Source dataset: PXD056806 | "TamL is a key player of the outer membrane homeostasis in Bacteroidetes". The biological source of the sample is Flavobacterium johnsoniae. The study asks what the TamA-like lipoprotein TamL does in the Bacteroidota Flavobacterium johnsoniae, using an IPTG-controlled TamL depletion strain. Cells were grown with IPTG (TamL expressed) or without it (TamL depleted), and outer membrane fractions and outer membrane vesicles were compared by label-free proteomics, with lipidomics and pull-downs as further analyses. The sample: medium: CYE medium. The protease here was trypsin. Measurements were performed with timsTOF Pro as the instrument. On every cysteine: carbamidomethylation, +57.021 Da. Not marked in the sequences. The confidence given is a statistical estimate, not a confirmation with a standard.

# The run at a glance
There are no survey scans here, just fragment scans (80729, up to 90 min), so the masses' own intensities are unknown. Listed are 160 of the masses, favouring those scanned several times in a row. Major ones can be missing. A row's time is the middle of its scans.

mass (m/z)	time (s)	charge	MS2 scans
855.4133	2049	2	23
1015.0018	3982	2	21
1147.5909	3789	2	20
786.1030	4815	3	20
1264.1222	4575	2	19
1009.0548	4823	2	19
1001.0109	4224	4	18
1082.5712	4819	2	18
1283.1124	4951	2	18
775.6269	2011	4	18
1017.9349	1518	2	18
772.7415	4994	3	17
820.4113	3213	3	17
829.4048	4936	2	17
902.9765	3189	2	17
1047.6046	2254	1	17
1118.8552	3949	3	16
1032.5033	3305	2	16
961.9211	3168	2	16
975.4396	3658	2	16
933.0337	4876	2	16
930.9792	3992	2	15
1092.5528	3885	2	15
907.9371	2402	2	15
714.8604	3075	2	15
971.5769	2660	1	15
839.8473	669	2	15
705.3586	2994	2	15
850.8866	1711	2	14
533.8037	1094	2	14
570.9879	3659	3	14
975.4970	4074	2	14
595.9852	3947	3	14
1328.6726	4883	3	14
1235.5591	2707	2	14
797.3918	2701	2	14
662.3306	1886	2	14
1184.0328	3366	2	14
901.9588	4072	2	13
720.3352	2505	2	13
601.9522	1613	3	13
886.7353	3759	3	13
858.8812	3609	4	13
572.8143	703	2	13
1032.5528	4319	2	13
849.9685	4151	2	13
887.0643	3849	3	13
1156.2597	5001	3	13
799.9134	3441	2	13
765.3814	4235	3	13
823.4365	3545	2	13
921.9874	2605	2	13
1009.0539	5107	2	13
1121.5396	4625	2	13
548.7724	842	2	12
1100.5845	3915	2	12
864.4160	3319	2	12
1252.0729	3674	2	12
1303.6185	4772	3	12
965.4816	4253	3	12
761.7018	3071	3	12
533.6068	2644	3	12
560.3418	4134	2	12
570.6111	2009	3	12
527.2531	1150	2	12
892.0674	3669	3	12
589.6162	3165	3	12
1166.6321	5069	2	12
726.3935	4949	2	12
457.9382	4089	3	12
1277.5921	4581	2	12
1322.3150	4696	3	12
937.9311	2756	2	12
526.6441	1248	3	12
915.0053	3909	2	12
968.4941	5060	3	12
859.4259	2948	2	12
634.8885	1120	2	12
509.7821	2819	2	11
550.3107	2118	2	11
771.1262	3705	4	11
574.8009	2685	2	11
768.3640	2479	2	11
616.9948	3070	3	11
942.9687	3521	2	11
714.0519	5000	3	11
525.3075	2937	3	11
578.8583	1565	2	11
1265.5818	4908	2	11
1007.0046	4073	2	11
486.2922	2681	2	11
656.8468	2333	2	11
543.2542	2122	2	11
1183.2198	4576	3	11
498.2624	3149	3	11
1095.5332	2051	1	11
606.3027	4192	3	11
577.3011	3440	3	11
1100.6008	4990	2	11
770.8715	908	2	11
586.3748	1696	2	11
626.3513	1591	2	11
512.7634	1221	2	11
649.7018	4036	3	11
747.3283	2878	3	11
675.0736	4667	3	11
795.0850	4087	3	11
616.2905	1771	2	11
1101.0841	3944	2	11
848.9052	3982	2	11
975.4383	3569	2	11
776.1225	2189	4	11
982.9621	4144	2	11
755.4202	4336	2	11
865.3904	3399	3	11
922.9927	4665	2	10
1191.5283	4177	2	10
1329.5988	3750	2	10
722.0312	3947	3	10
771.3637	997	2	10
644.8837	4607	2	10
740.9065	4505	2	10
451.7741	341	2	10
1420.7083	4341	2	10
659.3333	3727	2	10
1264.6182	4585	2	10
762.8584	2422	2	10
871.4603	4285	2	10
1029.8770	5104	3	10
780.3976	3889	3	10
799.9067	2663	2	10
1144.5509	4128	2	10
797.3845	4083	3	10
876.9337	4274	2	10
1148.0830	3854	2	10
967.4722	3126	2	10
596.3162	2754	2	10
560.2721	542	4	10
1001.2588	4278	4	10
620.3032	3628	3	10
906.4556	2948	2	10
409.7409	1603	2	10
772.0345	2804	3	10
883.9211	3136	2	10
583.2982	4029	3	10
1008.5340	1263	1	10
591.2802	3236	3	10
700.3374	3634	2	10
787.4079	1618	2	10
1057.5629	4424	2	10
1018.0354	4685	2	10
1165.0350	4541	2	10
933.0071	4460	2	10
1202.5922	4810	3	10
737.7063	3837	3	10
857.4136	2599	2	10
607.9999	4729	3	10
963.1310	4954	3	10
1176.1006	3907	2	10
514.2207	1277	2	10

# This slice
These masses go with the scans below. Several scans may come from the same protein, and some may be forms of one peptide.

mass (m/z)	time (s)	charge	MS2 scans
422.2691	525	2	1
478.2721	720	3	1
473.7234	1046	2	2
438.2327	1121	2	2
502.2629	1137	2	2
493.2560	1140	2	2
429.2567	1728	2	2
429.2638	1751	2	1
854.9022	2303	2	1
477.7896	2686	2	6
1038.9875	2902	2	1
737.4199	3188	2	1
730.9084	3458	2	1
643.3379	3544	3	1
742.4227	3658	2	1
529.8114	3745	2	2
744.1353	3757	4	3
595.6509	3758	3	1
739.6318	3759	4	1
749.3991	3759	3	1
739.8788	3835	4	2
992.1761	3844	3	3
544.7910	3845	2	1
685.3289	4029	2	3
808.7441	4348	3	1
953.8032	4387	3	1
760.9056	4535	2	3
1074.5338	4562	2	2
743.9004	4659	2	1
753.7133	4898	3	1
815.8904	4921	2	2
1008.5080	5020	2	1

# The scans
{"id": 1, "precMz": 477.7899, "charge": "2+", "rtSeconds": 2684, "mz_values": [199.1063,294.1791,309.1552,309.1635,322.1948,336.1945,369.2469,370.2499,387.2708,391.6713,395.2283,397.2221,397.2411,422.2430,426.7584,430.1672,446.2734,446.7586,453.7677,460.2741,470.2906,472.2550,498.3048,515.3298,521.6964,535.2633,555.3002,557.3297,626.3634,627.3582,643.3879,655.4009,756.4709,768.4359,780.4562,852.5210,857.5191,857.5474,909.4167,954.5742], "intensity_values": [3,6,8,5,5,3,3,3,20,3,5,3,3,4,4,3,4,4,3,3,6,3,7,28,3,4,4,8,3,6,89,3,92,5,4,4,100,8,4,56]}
Likeliest peptide: PTIQQLVR
Est. probability: 99%
Source protein: Small ribosomal subunit protein uS12 (rpsL, A5FMY5)
Fragment assignments: 199.1063 = b2, 294.1791 = b3-H2O, 322.1948 = y5^2, 387.2708 = y3, 422.2430 = b4-H2O, 498.3048 = y4-NH3, 515.3298 = y4, 626.3634 = y5-NH3, 643.3879 = y5, 756.4709 = y6, 780.4562 = b7, 857.5191 = y7, 954.5742 = p

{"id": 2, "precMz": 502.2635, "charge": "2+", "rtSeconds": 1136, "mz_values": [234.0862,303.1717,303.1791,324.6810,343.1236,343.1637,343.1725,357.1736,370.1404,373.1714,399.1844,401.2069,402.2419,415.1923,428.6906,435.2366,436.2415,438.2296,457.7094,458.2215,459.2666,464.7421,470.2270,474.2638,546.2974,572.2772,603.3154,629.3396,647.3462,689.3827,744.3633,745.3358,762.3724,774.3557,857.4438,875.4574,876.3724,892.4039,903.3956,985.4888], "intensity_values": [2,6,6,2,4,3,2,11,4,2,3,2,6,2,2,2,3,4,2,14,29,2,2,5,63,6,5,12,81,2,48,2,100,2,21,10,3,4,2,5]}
Likeliest peptide: GALDTSGVAGR
Est. probability: 99%
Source protein: Small ribosomal subunit protein uS12 (rpsL, A5FMY5)
Fragment assignments: 303.1791 = y3, 357.1736 = b4, 373.1714 = y8-NH3^2, 402.2419 = y4, 438.2296 = y9^2, 458.2215 = b5, 459.2666 = y5, 464.7421 = y10-H2O^2, 546.2974 = y6, 629.3396 = y7-H2O, 647.3462 = y7, 744.3633 = y8-H2O, 745.3358 = y8-NH3, 762.3724 = y8, 857.4438 = y9-H2O, 875.4574 = y9

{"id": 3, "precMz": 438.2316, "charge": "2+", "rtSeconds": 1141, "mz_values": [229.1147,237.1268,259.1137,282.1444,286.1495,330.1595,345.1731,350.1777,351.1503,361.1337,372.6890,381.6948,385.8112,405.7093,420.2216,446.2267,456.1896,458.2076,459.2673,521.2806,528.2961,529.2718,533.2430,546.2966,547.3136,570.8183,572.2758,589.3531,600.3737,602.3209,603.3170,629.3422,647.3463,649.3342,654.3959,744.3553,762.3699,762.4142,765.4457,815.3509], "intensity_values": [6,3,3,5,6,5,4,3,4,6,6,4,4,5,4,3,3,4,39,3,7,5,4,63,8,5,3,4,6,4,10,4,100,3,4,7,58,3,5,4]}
Compared with scan 2, the neutral mass is about 128.06 Da lighter. Recurring here: scan 2's y5, y6, y7 and y8. Moved by the same mass: scan 2's b4 to 229.1147 (b2 here), b5 to 330.1595 (b3 here).
Likeliest peptide: LDTSGVAGR
Est. probability: 98%
Source protein: Small ribosomal subunit protein uS12 (rpsL, A5FMY5)
Fragment assignments: 229.1147 = b2, 286.1495 = y3-NH3, 330.1595 = b3, 345.1731 = int. TSGV, 361.1337 = int. DTSG, 372.6890 = y8-H2O^2, 381.6948 = y8^2, 459.2673 = y5, 528.2961 = y6-H2O, 529.2718 = y6-NH3, 546.2966 = y6, 629.3422 = y7-H2O, 647.3463 = y7, 744.3553 = y8-H2O, 762.3699 = y8

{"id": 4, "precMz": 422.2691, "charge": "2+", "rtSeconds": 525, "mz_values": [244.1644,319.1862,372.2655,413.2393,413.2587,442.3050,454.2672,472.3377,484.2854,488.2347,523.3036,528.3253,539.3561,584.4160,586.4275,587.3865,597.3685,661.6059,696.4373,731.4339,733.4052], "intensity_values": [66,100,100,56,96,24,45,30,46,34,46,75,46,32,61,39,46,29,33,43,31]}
Likeliest peptide: SATLVKPK
Est. probability: 90%
Source protein: Surface antigen (SAMN05444388_101790, A0A1M5HBN5)
Fragment assignments: 244.1644 = y2, 372.2655 = y3, 413.2587 = p-H2O^2, 442.3050 = int. TLVK, 454.2672 = b5-H2O, 584.4160 = y5

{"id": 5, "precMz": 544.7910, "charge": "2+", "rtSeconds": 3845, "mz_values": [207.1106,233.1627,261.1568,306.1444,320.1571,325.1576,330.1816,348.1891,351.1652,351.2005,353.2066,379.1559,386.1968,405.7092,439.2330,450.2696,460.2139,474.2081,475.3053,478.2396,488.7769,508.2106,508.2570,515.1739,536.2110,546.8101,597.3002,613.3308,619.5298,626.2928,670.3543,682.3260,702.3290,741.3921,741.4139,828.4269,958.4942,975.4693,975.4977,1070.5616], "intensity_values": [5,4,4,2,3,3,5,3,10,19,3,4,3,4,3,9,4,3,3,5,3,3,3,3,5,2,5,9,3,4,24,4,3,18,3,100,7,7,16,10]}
Likeliest peptide: LFSAGYVFGK
Est. probability: 99%
Source protein: Type IX secretion system membrane protein PorP/SprF (Fjoh_1677, A5FJB8)
Fragment assignments: 233.1627 = a2, 261.1568 = b2, 306.1444 = int. FSA, 320.1571 = int. GYV, 330.1816 = b3-H2O, 348.1891 = b3, 351.2005 = y3, 405.7092 = y8-H2O^2, 450.2696 = y4, 613.3308 = y5, 670.3543 = y6, 741.3921 = y7, 828.4269 = y8, 975.4977 = y9

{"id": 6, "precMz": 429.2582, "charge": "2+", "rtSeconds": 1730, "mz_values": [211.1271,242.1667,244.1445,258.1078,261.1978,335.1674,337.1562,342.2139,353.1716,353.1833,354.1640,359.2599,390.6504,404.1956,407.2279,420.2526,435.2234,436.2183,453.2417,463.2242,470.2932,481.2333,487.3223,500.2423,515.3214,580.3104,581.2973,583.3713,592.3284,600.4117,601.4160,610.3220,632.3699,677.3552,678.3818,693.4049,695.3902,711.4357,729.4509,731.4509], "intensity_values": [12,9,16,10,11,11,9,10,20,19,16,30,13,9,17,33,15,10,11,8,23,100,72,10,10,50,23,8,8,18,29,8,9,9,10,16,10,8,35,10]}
Likeliest peptide: QEIQVLK
Est. probability: 95%
Source protein: ABC transporter, permease/ATP-binding protein (SAMN05444388_11538, A0A1M6TKT4)
Fragment assignments: 258.1078 = b2, 353.1833 = b3-H2O, 354.1640 = b3-NH3, 359.2599 = y3, 420.2526 = p-H2O^2, 470.2932 = y4-NH3, 481.2333 = b4-H2O, 487.3223 = y4, 580.3104 = b5-H2O, 581.2973 = b5-NH3, 583.3713 = y5-NH3, 600.4117 = y5, 711.4357 = y6-H2O, 729.4509 = y6

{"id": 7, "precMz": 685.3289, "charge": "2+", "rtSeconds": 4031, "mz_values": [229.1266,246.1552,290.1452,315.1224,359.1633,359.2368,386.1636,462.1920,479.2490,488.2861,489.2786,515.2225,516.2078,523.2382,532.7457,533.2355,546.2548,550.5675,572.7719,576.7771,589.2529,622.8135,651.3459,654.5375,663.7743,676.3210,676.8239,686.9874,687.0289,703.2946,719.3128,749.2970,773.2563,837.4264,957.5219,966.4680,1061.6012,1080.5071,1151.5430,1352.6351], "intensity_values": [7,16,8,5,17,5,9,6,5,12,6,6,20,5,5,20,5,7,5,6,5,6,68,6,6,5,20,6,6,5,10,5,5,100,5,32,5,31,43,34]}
Likeliest peptide: AFANEWYEIAR
Est. probability: 99%
Source protein: ABC transporter, permease/ATP-binding protein (SAMN05444388_11538, A0A1M6TKT4)
Fragment assignments: 229.1266 = y2-NH3, 246.1552 = y2, 290.1452 = b3, 359.2368 = y3, 488.2861 = y4, 515.2225 = b5-H2O, 516.2078 = b5-NH3, 533.2355 = b5, 651.3459 = y5, 676.3210 = p-H2O^2, 676.8239 = p-NH3^2, 719.3128 = b6, 837.4264 = y6, 966.4680 = y7, 1080.5071 = y8, 1151.5430 = y9

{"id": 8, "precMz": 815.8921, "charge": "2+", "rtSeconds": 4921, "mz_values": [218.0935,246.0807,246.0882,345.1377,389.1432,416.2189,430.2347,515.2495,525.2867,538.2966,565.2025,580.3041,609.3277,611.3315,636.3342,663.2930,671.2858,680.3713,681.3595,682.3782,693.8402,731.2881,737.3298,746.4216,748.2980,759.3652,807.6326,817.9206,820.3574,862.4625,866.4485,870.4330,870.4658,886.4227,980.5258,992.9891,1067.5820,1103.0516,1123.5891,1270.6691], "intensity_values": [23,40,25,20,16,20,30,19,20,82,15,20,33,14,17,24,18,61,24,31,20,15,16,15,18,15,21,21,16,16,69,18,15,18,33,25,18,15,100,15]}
Likeliest peptide: NMDFGSLWAALSYR
Est. probability: 99%
Source protein: Type IX secretion system membrane protein PorP/SprF (Fjoh_1677, A5FJB8)
Fragment assignments: 218.0935 = a2, 246.0882 = b2, 538.2966 = y4, 565.2025 = b5, 609.3277 = y5, 680.3713 = y6, 748.2980 = b7-NH3, 866.4485 = y7, 1123.5891 = y10, 1270.6691 = y11

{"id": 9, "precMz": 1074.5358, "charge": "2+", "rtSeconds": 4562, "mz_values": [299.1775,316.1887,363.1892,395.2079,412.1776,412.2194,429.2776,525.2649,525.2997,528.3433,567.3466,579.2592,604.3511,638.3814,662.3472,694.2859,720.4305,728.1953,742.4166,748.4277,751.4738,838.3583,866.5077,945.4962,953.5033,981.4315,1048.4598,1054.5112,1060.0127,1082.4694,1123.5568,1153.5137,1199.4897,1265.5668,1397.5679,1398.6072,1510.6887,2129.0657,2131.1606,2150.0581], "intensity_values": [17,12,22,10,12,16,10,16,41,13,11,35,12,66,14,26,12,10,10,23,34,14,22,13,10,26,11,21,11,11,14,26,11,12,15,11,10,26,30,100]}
Likeliest peptide: NPSILILDEATSSLDSESEK
Est. probability: 99%
Source protein: ABC transporter, permease/ATP-binding protein (SAMN05444388_11538, A0A1M6TKT4)
Fragment assignments: 363.1892 = y3, 412.2194 = b4, 525.2997 = b5, 579.2592 = y5, 638.3814 = b6, 694.2859 = y6, 751.4738 = b7, 866.5077 = b8, 981.4315 = y9, 1082.4694 = y10, 1153.5137 = y11, 1397.5679 = y13, 1510.6887 = y14

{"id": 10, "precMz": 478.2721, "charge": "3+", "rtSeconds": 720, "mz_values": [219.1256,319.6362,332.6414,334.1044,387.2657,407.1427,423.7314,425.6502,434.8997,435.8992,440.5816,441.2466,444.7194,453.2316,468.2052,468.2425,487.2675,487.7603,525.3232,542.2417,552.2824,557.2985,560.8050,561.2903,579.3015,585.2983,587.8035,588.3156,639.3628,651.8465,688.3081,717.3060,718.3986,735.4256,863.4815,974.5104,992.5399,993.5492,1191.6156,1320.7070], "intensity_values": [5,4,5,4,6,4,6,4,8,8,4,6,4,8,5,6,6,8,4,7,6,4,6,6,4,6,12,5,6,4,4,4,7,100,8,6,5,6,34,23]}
Likeliest peptide: IKAEQQPNHVLR
Est. probability: 90%
Source protein: Aspartate kinase (SAMN05444388_101444, A0A1M5GK88)
Fragment assignments: 387.2657 = y3, 423.7314 = y7-NH3^2, 487.7603 = y8-NH3^2, 552.2824 = y9-NH3^2, 560.8050 = y9^2, 587.8035 = y10-NH3^2, 651.8465 = y11-NH3^2, 718.3986 = y6-NH3, 735.4256 = y6, 863.4815 = y7, 974.5104 = y8-NH3, 1191.6156 = y10

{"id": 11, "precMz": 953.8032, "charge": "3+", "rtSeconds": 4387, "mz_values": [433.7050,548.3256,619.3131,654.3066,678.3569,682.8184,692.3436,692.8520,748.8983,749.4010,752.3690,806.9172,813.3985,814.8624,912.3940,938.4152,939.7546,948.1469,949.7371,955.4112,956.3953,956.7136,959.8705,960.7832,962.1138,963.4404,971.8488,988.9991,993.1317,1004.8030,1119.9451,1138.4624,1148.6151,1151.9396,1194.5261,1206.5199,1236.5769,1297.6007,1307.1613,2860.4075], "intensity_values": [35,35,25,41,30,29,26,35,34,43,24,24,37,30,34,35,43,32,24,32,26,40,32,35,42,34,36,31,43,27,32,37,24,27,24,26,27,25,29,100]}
Likeliest peptide: unassigned

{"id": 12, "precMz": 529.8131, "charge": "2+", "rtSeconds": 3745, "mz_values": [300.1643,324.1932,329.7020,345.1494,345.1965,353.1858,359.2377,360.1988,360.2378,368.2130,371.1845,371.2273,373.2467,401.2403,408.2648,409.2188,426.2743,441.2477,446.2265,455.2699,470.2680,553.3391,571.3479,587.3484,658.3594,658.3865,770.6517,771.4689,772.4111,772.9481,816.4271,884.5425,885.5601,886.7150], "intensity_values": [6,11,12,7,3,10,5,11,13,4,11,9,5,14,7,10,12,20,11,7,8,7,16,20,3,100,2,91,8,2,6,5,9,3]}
Likeliest peptide: SSLLAVEALR
Est. probability: 99%
Source protein: Orotate phosphoribosyltransferase (pyrE, A5FGN8)
Fragment assignments: 329.7020 = y6^2, 359.2377 = y3, 401.2403 = b4, 470.2680 = y4-H2O, 553.3391 = b6-H2O, 571.3479 = b6, 587.3484 = y5, 658.3865 = y6, 771.4689 = y7, 884.5425 = y8

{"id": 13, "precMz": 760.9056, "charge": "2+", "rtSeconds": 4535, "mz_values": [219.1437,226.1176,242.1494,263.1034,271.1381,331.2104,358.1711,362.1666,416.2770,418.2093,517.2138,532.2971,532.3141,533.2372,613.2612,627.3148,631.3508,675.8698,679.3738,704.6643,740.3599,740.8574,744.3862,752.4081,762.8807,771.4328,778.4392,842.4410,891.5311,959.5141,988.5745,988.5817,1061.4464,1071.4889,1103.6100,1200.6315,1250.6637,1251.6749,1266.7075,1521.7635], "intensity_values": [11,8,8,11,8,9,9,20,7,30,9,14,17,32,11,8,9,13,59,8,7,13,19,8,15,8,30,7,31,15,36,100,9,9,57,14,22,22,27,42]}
Likeliest peptide: GNVFDPIVFGSIQK
Est. probability: 99%
Source protein: Type IX secretion system membrane protein PorP/SprF (Fjoh_1677, A5FJB8)
Fragment assignments: 242.1494 = int. IQ, 263.1034 = int. FD, 271.1381 = b3, 418.2093 = b4, 532.3141 = y5, 533.2372 = b5, 613.2612 = b6-NH3, 679.3738 = y6, 752.4081 = p-NH3^2, 778.4392 = y7, 842.4410 = b8, 891.5311 = y8, 988.5817 = y9, 1103.6100 = y10, 1250.6637 = y11, 1251.6749 = y11 iso1

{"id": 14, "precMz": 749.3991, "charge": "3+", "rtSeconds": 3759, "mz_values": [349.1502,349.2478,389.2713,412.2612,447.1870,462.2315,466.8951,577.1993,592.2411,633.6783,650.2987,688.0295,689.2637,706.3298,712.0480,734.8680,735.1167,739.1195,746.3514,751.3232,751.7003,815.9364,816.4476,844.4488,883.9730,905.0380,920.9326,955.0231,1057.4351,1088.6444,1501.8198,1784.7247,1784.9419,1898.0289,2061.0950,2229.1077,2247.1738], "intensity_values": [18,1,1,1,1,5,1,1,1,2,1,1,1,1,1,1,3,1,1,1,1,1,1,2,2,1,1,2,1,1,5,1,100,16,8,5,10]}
Likeliest peptide: NAYIPGEGHNLQEHSIVLVR
Est. probability: 90%
Source protein: Small ribosomal subunit protein uS12 (rpsL, A5FMY5)
Fragment assignments: 349.1502 = b3, 412.2612 = y7^2, 462.2315 = b4, 815.9364 = y14^2, 844.4488 = y15^2, 883.9730 = y16-H2O^2, 1501.8198 = y13, 1784.9419 = y16, 1898.0289 = y17, 2061.0950 = y18

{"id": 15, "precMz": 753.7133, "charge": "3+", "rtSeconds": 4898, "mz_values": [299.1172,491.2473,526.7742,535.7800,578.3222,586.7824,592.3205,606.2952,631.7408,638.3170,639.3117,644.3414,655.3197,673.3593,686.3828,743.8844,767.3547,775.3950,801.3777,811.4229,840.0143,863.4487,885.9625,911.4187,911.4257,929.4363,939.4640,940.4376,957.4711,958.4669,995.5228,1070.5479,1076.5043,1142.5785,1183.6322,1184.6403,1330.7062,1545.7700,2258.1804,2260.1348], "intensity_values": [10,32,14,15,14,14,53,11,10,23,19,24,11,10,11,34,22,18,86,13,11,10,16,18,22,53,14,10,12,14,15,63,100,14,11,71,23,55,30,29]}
Likeliest peptide: DKITWEPSILFQYFDQTK
Est. probability: 99%
Source protein: Type IX secretion system membrane protein PorP/SprF (Fjoh_1677, A5FJB8)
Fragment assignments: 491.2473 = y4, 526.7742 = b9-H2O^2, 535.7800 = b9^2, 586.7824 = y9-NH3^2, 592.3205 = b10^2, 638.3170 = y5, 644.3414 = b5, 743.8844 = y12^2, 801.3777 = y6, 811.4229 = b13^2, 911.4257 = y7-H2O, 929.4363 = y7, 939.4640 = b8-H2O, 940.4376 = b8-NH3, 957.4711 = b8, 958.4669 = b8 iso1, 1070.5479 = b9, 1076.5043 = y8, 1183.6322 = b10, 1330.7062 = b11

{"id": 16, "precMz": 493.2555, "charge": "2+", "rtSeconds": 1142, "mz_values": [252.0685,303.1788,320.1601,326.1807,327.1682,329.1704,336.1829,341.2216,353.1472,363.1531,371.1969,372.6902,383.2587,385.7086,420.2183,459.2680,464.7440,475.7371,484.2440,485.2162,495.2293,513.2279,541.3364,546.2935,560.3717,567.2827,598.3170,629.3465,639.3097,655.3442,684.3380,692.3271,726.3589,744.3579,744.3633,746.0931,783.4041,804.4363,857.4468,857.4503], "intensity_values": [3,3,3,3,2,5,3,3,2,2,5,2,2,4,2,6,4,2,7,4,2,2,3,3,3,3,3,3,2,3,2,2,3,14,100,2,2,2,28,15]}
Compared with scan 2, this peptide measures about 18.02 Da lighter. The peaks in common include that scan's y3, y5 and y6. Moved by the same mass: that scan's y8 to 744.3633, y9 to 857.4468.
Likeliest peptide: GALDT[Dehydrated]SGVAGR
Est. probability: 65%
Other possibilities: GALD[Dehydrated]TSGVAGR, probability 15%; GALDTS[Dehydrated]GVAGR, probability 5%
Source protein: Small ribosomal subunit protein uS12 (rpsL, A5FMY5)
Fragment assignments, assuming the first: 303.1788 = y3, 327.1682 = int. T[Dehydrated]SGV, 372.6902 = y8^2, 420.2183 = y9-H2O^2, 459.2680 = y5, 464.7440 = y10^2, 484.2440 = p-H2O^2, 546.2935 = y6, 629.3465 = y7, 726.3589 = y8-H2O, 744.3633 = y8, 857.4468 = y9

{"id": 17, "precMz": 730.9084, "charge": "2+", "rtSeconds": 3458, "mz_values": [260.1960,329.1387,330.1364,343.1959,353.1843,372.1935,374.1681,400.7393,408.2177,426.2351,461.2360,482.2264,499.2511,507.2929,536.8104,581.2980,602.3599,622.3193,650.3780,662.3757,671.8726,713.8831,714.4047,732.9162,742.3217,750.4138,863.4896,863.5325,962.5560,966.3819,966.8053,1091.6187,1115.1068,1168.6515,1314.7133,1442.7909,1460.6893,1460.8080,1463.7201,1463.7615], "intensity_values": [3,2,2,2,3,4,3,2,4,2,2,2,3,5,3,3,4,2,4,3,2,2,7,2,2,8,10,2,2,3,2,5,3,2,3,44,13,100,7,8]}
Likeliest peptide: QEIQVLKDVNFK
Est. probability: 99%
Source protein: ABC transporter, permease/ATP-binding protein (SAMN05444388_11538, A0A1M6TKT4)
Fragment assignments: 343.1959 = a3, 353.1843 = b3-H2O, 408.2177 = y3, 482.2264 = b4-NH3, 499.2511 = b4, 507.2929 = y4, 536.8104 = y9-H2O^2, 581.2980 = b5-NH3, 602.3599 = y10^2, 622.3193 = y5, 750.4138 = y6, 863.4896 = y7, 962.5560 = y8, 1314.7133 = b11, 1460.8080 = p

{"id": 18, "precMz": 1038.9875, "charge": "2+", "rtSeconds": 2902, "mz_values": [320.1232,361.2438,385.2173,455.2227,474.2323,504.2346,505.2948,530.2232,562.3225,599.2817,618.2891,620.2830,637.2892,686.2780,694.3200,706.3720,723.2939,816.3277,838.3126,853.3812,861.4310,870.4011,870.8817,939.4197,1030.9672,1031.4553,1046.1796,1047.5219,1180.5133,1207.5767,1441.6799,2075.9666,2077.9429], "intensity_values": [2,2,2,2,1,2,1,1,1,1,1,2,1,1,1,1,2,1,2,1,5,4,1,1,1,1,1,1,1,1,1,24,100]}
Likeliest peptide: SSYNALYACSVGNQGSGTIK
Est. probability: 90%
Source protein: Conserved repeat domain protein (Fjoh_2687, A5FGF2)
Fragment assignments: 320.1232 = b3-H2O, 361.2438 = y3, 505.2948 = y5, 562.3225 = y6, 618.2891 = b6-H2O, 853.3812 = b8-NH3, 861.4310 = y9, 870.4011 = b8, 1207.5767 = y12, 1441.6799 = y14

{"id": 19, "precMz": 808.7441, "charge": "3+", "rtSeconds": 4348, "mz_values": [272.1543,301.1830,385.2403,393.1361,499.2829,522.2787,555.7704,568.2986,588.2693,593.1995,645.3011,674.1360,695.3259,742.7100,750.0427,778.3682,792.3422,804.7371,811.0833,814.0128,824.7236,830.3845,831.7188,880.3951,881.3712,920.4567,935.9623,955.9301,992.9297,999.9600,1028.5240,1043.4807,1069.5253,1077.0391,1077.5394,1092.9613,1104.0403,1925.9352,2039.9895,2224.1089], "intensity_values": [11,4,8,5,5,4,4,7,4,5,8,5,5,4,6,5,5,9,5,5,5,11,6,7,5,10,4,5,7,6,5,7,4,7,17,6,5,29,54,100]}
Likeliest peptide: TVALNSGILTSDHSGAIYQWYK
Est. probability: 90%
Source protein: Conserved repeat domain protein (Fjoh_2687, A5FGF2)
Fragment assignments: 385.2403 = b4, 499.2829 = b5, 568.2986 = b6-H2O, 778.3682 = y13^2, 1028.5240 = y8, 1077.0391 = y19^2, 1077.5394 = y19^2 iso1, 1104.0403 = y20-NH3^2, 1925.9352 = y17, 2039.9895 = y18, 2224.1089 = y20

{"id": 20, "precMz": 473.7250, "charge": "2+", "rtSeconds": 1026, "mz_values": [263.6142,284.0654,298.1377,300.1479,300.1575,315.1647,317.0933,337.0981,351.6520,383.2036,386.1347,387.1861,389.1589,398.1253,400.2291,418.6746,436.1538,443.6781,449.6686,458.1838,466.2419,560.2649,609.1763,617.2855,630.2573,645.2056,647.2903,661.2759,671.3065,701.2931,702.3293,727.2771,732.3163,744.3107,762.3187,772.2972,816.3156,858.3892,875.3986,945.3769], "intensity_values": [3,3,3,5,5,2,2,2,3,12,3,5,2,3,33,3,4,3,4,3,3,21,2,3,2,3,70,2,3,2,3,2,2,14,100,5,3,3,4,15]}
Likeliest peptide: ALDSCPQR
Est. probability: 99%
Source protein: Small ribosomal subunit protein uS12 (rpsL, A5FMY5)
Fragment assignments: 300.1575 = b3, 383.2036 = y3-NH3, 387.1861 = b4, 400.2291 = y3, 560.2649 = y4, 647.2903 = y5, 744.3107 = y6-H2O, 762.3187 = y6, 875.3986 = y7

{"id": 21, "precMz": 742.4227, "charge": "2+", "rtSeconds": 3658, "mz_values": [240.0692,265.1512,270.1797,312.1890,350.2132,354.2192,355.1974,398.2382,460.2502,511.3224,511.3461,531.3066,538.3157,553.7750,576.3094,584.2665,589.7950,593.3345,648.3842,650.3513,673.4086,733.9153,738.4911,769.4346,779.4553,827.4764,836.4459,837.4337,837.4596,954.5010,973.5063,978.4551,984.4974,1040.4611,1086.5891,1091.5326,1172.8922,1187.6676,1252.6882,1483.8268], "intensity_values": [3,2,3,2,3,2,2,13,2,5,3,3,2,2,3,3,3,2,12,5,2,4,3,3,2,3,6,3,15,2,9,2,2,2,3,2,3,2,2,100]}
Likeliest peptide: ALNVIHGEIFGVSK
Est. probability: 90%
Source protein: Aspartate kinase (SAMN05444388_101444, A0A1M5GK88)
Fragment assignments: 398.2382 = b4, 511.3224 = b5, 576.3094 = b11^2, 593.3345 = y11^2, 648.3842 = b6, 650.3513 = y12^2, 836.4459 = y8, 973.5063 = y9, 1086.5891 = y10, 1483.8268 = p

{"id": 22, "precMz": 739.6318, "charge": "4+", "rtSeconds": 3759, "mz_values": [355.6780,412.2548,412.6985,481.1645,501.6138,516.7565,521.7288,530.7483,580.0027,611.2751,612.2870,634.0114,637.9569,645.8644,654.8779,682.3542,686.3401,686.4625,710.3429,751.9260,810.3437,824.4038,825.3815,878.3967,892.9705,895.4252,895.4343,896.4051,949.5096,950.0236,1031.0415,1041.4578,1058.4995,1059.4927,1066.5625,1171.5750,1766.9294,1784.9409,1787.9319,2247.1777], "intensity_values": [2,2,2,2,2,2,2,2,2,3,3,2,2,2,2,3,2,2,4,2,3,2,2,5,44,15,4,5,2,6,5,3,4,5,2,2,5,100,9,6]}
Likeliest peptide: LT[Dehydrated]NGNEVNAYIPGEGHNLQEHSIVLVR
Est. probability: 25%
Other possibilities: LTNGNE[Dehydrated]VNAYIPGEGHNLQEHSIVLVR, probability 10%; something unlisted, probability 65%
Source protein: Small ribosomal subunit protein uS12 (rpsL, A5FMY5), if the peptide is right
Fragment assignments, assuming the first: 412.2548 = y7^2, 611.2751 = b6, 645.8644 = y11-NH3^2, 682.3542 = a7, 686.4625 = y6, 710.3429 = b7, 824.4038 = b8, 878.3967 = b9-NH3, 892.9705 = y16^2, 895.4252 = b9, 949.5096 = y17^2, 1031.0415 = y18^2, 1041.4578 = b10-NH3, 1058.4995 = b10, 1066.5625 = y19^2, 1171.5750 = b11, 1766.9294 = y16-H2O, 1784.9409 = y16

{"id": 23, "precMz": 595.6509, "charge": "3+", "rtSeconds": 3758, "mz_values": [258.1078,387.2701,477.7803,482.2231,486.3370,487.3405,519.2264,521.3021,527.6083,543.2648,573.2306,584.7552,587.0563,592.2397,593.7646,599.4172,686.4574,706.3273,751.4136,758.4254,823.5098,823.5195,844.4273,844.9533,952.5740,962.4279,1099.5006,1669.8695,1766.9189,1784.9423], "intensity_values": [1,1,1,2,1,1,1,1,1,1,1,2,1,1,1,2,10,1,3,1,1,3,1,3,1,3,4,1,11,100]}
Likeliest peptide: PGEGHNLQEHSIVLVR
Est. probability: 99%
Source protein: Small ribosomal subunit protein uS12 (rpsL, A5FMY5)
Fragment assignments: 387.2701 = y3, 486.3370 = y4, 584.7552 = b11-H2O^2, 592.2397 = b6, 593.7646 = b11^2, 599.4172 = y5, 686.4574 = y6, 751.4136 = y13^2, 823.5195 = y7, 952.5740 = y8, 962.4279 = b9, 1099.5006 = b10, 1669.8695 = y15-H2O, 1784.9423 = p

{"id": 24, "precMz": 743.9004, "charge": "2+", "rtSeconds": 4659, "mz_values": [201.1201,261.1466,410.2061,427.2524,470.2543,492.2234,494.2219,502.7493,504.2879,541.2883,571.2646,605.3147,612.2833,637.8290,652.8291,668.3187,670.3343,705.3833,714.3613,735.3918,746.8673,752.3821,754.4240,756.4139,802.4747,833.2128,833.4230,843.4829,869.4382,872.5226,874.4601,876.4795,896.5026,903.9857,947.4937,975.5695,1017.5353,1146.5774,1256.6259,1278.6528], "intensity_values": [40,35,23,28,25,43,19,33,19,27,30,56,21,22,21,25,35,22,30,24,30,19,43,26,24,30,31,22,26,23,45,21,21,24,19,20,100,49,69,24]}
Likeliest peptide: LVQEALEVLMEGR
Est. probability: 99%
Source protein: ABC transporter, permease/ATP-binding protein (SAMN05444388_11538, A0A1M6TKT4)
Fragment assignments: 470.2543 = b4, 492.2234 = y4, 541.2883 = b5, 605.3147 = y5, 637.8290 = y11^2, 735.3918 = p-NH3^2, 833.4230 = y7, 1017.5353 = y9, 1146.5774 = y10, 1256.6259 = y11-H2O

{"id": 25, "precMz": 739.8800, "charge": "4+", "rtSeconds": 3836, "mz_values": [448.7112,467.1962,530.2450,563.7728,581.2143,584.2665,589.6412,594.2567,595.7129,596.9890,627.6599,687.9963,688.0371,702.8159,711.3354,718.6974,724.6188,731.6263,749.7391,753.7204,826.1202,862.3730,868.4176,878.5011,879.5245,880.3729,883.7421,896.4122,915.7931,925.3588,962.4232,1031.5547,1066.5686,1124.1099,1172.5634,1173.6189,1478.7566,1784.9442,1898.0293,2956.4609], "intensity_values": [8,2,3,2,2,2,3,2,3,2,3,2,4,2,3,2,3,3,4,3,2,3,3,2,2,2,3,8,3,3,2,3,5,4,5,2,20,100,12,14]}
Likeliest peptide: LTNGN[Ammonia-loss]EVNAYIPGEGHNLQEHSIVLVR
Est. probability: 20%
Other possibilities: LTN[Ammonia-loss]GNEVNAYIPGEGHNLQEHSIVLVR, probability 20%; something unlisted, probability 60%
Source protein: Small ribosomal subunit protein uS12 (rpsL, A5FMY5), if the peptide is right
Fragment assignments, assuming the first: 594.2567 = b6-H2O, 711.3354 = b7, 868.4176 = a9, 896.4122 = b9, 1066.5686 = y19^2, 1172.5634 = b11, 1478.7566 = p^2, 1784.9442 = y16, 1898.0293 = y17

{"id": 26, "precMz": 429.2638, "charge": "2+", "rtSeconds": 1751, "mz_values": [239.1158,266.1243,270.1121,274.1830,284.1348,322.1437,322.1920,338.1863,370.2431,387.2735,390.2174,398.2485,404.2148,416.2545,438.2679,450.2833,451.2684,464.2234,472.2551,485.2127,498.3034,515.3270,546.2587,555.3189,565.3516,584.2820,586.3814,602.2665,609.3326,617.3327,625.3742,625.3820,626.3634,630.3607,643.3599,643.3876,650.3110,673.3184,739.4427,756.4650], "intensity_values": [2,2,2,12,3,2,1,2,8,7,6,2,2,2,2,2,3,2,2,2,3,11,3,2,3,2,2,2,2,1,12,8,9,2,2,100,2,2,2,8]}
Relative to scan 1, the neutral mass is about 97.05 Da lighter. The peaks in common include that scan's y3, y4, y5, y5^2 and y6.
Likeliest peptide: TIQQLVR
Est. probability: 99%
Source protein: Small ribosomal subunit protein uS12 (rpsL, A5FMY5)
Fragment assignments: 274.1830 = y2, 322.1920 = y5^2, 370.2431 = y3-NH3, 387.2735 = y3, 498.3034 = y4-NH3, 515.3270 = y4, 626.3634 = y5-NH3, 643.3876 = y5, 739.4427 = y6-NH3, 756.4650 = y6

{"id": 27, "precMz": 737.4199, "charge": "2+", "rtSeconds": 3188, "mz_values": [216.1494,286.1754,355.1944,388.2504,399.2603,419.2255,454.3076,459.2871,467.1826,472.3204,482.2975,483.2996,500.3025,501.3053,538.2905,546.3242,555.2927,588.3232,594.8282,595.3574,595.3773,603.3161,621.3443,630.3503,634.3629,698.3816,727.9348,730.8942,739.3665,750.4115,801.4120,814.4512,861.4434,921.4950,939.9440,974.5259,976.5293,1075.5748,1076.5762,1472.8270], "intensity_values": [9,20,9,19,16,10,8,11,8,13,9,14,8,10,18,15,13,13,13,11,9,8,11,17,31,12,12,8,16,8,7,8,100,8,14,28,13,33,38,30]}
Likeliest peptide: TLALTINNSSAIQK
Est. probability: 99%
Source protein: Conserved repeat domain protein (Fjoh_2687, A5FGF2)
Fragment assignments: 286.1754 = b3, 388.2504 = y3, 399.2603 = b4, 459.2871 = y4, 482.2975 = b5-H2O, 500.3025 = b5, 538.2905 = y10^2, 546.3242 = y5, 594.8282 = y11^2, 595.3773 = b6-H2O, 621.3443 = y12-H2O^2, 630.3503 = y12^2, 861.4434 = y8, 974.5259 = y9, 1075.5748 = y10, 1076.5762 = y10 iso1

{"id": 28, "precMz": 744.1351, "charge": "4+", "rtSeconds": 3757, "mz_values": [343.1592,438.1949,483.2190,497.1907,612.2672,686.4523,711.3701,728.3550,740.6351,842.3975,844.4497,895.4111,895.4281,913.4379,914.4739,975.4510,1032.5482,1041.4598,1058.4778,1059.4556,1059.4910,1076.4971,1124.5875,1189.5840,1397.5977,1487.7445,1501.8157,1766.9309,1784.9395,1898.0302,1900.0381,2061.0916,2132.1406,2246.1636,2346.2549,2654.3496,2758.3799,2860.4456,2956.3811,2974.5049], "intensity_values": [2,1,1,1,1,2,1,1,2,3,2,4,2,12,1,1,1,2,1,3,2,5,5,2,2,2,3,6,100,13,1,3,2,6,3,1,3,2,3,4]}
Compared with scan 14, this peptide measures about 727.34 Da heavier. Recurring here: scan 14's y13, y15^2, y16, y17 and y18. Moved by the same mass: scan 14's b3 to 1076.4971 (b10 here), b4 to 1189.5840 (b11 here).
Likeliest peptide: LTNGNEVNAYIPGEGHNLQEHSIVLVR
Est. probability: 90%
Source protein: Small ribosomal subunit protein uS12 (rpsL, A5FMY5)
Fragment assignments: 343.1592 = int. NEV, 483.2190 = b5-NH3, 612.2672 = b6-NH3, 686.4523 = y6, 711.3701 = y19^3, 728.3550 = b7, 842.3975 = b8, 844.4497 = y15^2, 895.4281 = b9-H2O, 913.4379 = b9, 1058.4778 = b10-H2O, 1059.4910 = b10-NH3, 1076.4971 = b10, 1189.5840 = b11, 1501.8157 = y13, 1766.9309 = y16-H2O, 1784.9395 = y16, 1898.0302 = y17, 2061.0916 = y18, 2132.1406 = y19, 2246.1636 = y20, 2860.4456 = y26

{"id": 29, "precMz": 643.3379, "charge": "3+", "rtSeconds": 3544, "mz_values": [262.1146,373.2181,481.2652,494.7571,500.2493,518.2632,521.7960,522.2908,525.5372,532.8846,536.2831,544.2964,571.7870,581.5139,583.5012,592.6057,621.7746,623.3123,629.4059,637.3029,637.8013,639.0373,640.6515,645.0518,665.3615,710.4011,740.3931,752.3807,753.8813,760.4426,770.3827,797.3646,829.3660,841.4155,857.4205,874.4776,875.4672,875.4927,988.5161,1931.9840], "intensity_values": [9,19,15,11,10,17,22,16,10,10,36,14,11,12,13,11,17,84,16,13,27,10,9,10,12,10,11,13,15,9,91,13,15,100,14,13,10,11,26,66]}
Likeliest peptide: IKGNVTFNNVAFSYPTR
Est. probability: 99%
Source protein: ABC transporter, permease/ATP-binding protein (SAMN05444388_11538, A0A1M6TKT4)
Fragment assignments: 373.2181 = y3, 494.7571 = b9^2, 518.2632 = y4-H2O, 536.2831 = y4, 544.2964 = b10^2, 623.3123 = y5, 752.3807 = y6-H2O, 760.4426 = b7, 770.3827 = y6, 841.4155 = y7, 874.4776 = b8, 988.5161 = b9

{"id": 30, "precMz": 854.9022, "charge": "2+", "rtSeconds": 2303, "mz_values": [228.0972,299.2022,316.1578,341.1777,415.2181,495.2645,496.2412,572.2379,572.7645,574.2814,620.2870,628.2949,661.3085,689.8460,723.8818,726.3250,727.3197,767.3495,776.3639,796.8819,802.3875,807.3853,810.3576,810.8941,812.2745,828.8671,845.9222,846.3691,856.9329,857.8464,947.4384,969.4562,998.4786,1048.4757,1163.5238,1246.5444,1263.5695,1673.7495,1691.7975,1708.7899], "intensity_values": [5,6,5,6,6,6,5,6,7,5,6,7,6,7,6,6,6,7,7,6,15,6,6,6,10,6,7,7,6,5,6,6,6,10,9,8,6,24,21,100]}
Likeliest peptide: GTSSITNTNVNDSWGR
Est. probability: 90%
Source protein: Conserved repeat domain protein (Fjoh_2687, A5FGF2)
Fragment assignments: 228.0972 = b3-H2O, 572.7645 = y10-H2O^2, 620.2870 = y5, 661.3085 = b7, 767.3495 = y14-NH3^2, 846.3691 = p-NH3^2, 947.4384 = y8, 1048.4757 = y9, 1246.5444 = y11-NH3, 1263.5695 = y11, 1708.7899 = p

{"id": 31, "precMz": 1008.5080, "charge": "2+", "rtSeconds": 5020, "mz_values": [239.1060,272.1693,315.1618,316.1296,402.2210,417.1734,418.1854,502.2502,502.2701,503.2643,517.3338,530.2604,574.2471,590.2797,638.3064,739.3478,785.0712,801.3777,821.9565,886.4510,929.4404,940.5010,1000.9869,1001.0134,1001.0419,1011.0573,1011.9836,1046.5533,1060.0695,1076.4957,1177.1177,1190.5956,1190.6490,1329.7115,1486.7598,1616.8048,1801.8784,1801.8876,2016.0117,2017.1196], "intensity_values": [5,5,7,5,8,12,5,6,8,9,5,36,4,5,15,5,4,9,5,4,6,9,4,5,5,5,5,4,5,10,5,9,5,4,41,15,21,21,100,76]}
Compared with scan 15, this peptide measures about 243.12 Da lighter. Shared peaks include that scan's y5, y6, y7 and y8. Moved by the same mass: scan 15's b10 to 940.5010 (b8 here).
Likeliest peptide: ITWEPSILFQYFDQTK
Est. probability: 90%
Source protein: Type IX secretion system membrane protein PorP/SprF (Fjoh_1677, A5FJB8)
Fragment assignments: 417.1734 = int. TWE, 530.2604 = b4, 638.3064 = y5, 801.3777 = y6, 929.4404 = y7, 940.5010 = b8, 1076.4957 = y8, 1486.7598 = y12, 1801.8784 = y14, 2016.0117 = p

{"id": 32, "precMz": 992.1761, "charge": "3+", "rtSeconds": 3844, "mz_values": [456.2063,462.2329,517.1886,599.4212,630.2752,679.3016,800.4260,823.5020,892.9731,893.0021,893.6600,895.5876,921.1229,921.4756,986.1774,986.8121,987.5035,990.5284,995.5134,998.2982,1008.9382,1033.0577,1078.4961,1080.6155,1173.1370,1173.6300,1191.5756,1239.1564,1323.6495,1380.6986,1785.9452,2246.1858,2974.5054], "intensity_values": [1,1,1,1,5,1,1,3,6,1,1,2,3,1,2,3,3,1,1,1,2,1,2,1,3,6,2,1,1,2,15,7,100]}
Likeliest peptide: LTN[Deamidated]GNEVNAYIPGEGHNLQEHSIVLVR
Est. probability: 65%
Other possibilities: LTNGN[Deamidated]EVNAYIPGEGHNLQEHSIVLVR, probability 20%; something unlisted, probability 15%
Source protein: Small ribosomal subunit protein uS12 (rpsL, A5FMY5)
Fragment assignments, assuming the first: 599.4212 = y5, 630.2752 = b6, 823.5020 = y7, 892.9731 = y16^2, 986.1774 = p-H2O^3, 1080.6155 = y9, 1173.1370 = y21^2, 1173.6300 = y21^2 iso1, 1380.6986 = y25^2, 2246.1858 = y20, 2974.5054 = p

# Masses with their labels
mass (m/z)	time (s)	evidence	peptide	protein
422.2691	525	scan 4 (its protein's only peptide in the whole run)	SATLVKPK	Surface antigen (A0A1M5HBN5) (rests on one peptide)
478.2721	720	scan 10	IKAEQQPNHVLR	Aspartate kinase (A0A1M5GK88)
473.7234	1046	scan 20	ALDSCPQR	rpsL
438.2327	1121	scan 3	LDTSGVAGR	rpsL
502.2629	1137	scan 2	GALDTSGVAGR	rpsL
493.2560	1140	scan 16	GALDT[Dehydrated]SGVAGR (site uncertain)	rpsL
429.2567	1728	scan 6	QEIQVLK	ABC transporter, permease/ATP-binding protein (A0A1M6TKT4)
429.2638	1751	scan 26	TIQQLVR	rpsL
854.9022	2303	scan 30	GTSSITNTNVNDSWGR	Conserved repeat domain protein (A5FGF2)
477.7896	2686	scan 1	PTIQQLVR	rpsL
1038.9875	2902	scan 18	SSYNALYACSVGNQGSGTIK	Conserved repeat domain protein (A5FGF2)
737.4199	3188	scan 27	TLALTINNSSAIQK	Conserved repeat domain protein (A5FGF2)
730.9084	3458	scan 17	QEIQVLKDVNFK	ABC transporter, permease/ATP-binding protein (A0A1M6TKT4)
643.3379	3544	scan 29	IKGNVTFNNVAFSYPTR	ABC transporter, permease/ATP-binding protein (A0A1M6TKT4)
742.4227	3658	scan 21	ALNVIHGEIFGVSK	Aspartate kinase (A0A1M5GK88)
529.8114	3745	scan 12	SSLLAVEALR	pyrE
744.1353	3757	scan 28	LTNGNEVNAYIPGEGHNLQEHSIVLVR	rpsL
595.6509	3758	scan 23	PGEGHNLQEHSIVLVR	rpsL
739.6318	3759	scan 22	LT[Dehydrated]NGNEVNAYIPGEGHNLQEHSIVLVR (only a guess)	rpsL, if the peptide is right
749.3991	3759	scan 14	NAYIPGEGHNLQEHSIVLVR	rpsL
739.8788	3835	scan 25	LTNGN[Ammonia-loss]EVNAYIPGEGHNLQEHSIVLVR (only a guess)	rpsL, if the peptide is right
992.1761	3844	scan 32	LTN[Deamidated]GNEVNAYIPGEGHNLQEHSIVLVR (site uncertain)	rpsL
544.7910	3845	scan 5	LFSAGYVFGK	Type IX secretion system membrane protein PorP/SprF (A5FJB8)
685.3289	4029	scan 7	AFANEWYEIAR	ABC transporter, permease/ATP-binding protein (A0A1M6TKT4)
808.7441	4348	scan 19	TVALNSGILTSDHSGAIYQWYK	Conserved repeat domain protein (A5FGF2)
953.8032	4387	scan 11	not assigned	-
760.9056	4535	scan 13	GNVFDPIVFGSIQK	Type IX secretion system membrane protein PorP/SprF (A5FJB8)
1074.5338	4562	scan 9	NPSILILDEATSSLDSESEK	ABC transporter, permease/ATP-binding protein (A0A1M6TKT4)
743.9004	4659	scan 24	LVQEALEVLMEGR	ABC transporter, permease/ATP-binding protein (A0A1M6TKT4)
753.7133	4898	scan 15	DKITWEPSILFQYFDQTK	Type IX secretion system membrane protein PorP/SprF (A5FJB8)
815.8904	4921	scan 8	NMDFGSLWAALSYR	Type IX secretion system membrane protein PorP/SprF (A5FJB8)
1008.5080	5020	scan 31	ITWEPSILFQYFDQTK	Type IX secretion system membrane protein PorP/SprF (A5FJB8)

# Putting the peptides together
- Scans 1, 2, 3, 14, 16, 20, 23, 26, 28 and 32: 8 peptides of Small ribosomal subunit protein uS12 (rpsL, A5FMY5). These scans cover residues 2-9, 23-30, 57-83 and 100-110 of its 127 residues. Scans 22 and 25 may belong here too.
- Scans 5, 8, 13, 15 and 31: 5 peptides of Type IX secretion system membrane protein PorP/SprF (Fjoh_1677, A5FJB8). These scans cover residues 139-152, 198-207, 209-226 and 239-252 of its 329 residues.
- Scans 6, 7, 9, 17, 24 and 29: 6 peptides of ABC transporter, permease/ATP-binding protein (SAMN05444388_11538, A0A1M6TKT4). These scans cover residues 227-237, 348-376 and 508-540 of its 594 residues.
- Scans 10 and 21: 2 peptides of Aspartate kinase (SAMN05444388_101444, A0A1M5GK88). These scans cover residues 434-447 and 715-726 of its 804 residues.
- Scans 18, 19, 27 and 30: 4 peptides of Conserved repeat domain protein (Fjoh_2687, A5FGF2). These scans cover residues 512-527, 650-669 and 1357-1392 of its 1518 residues.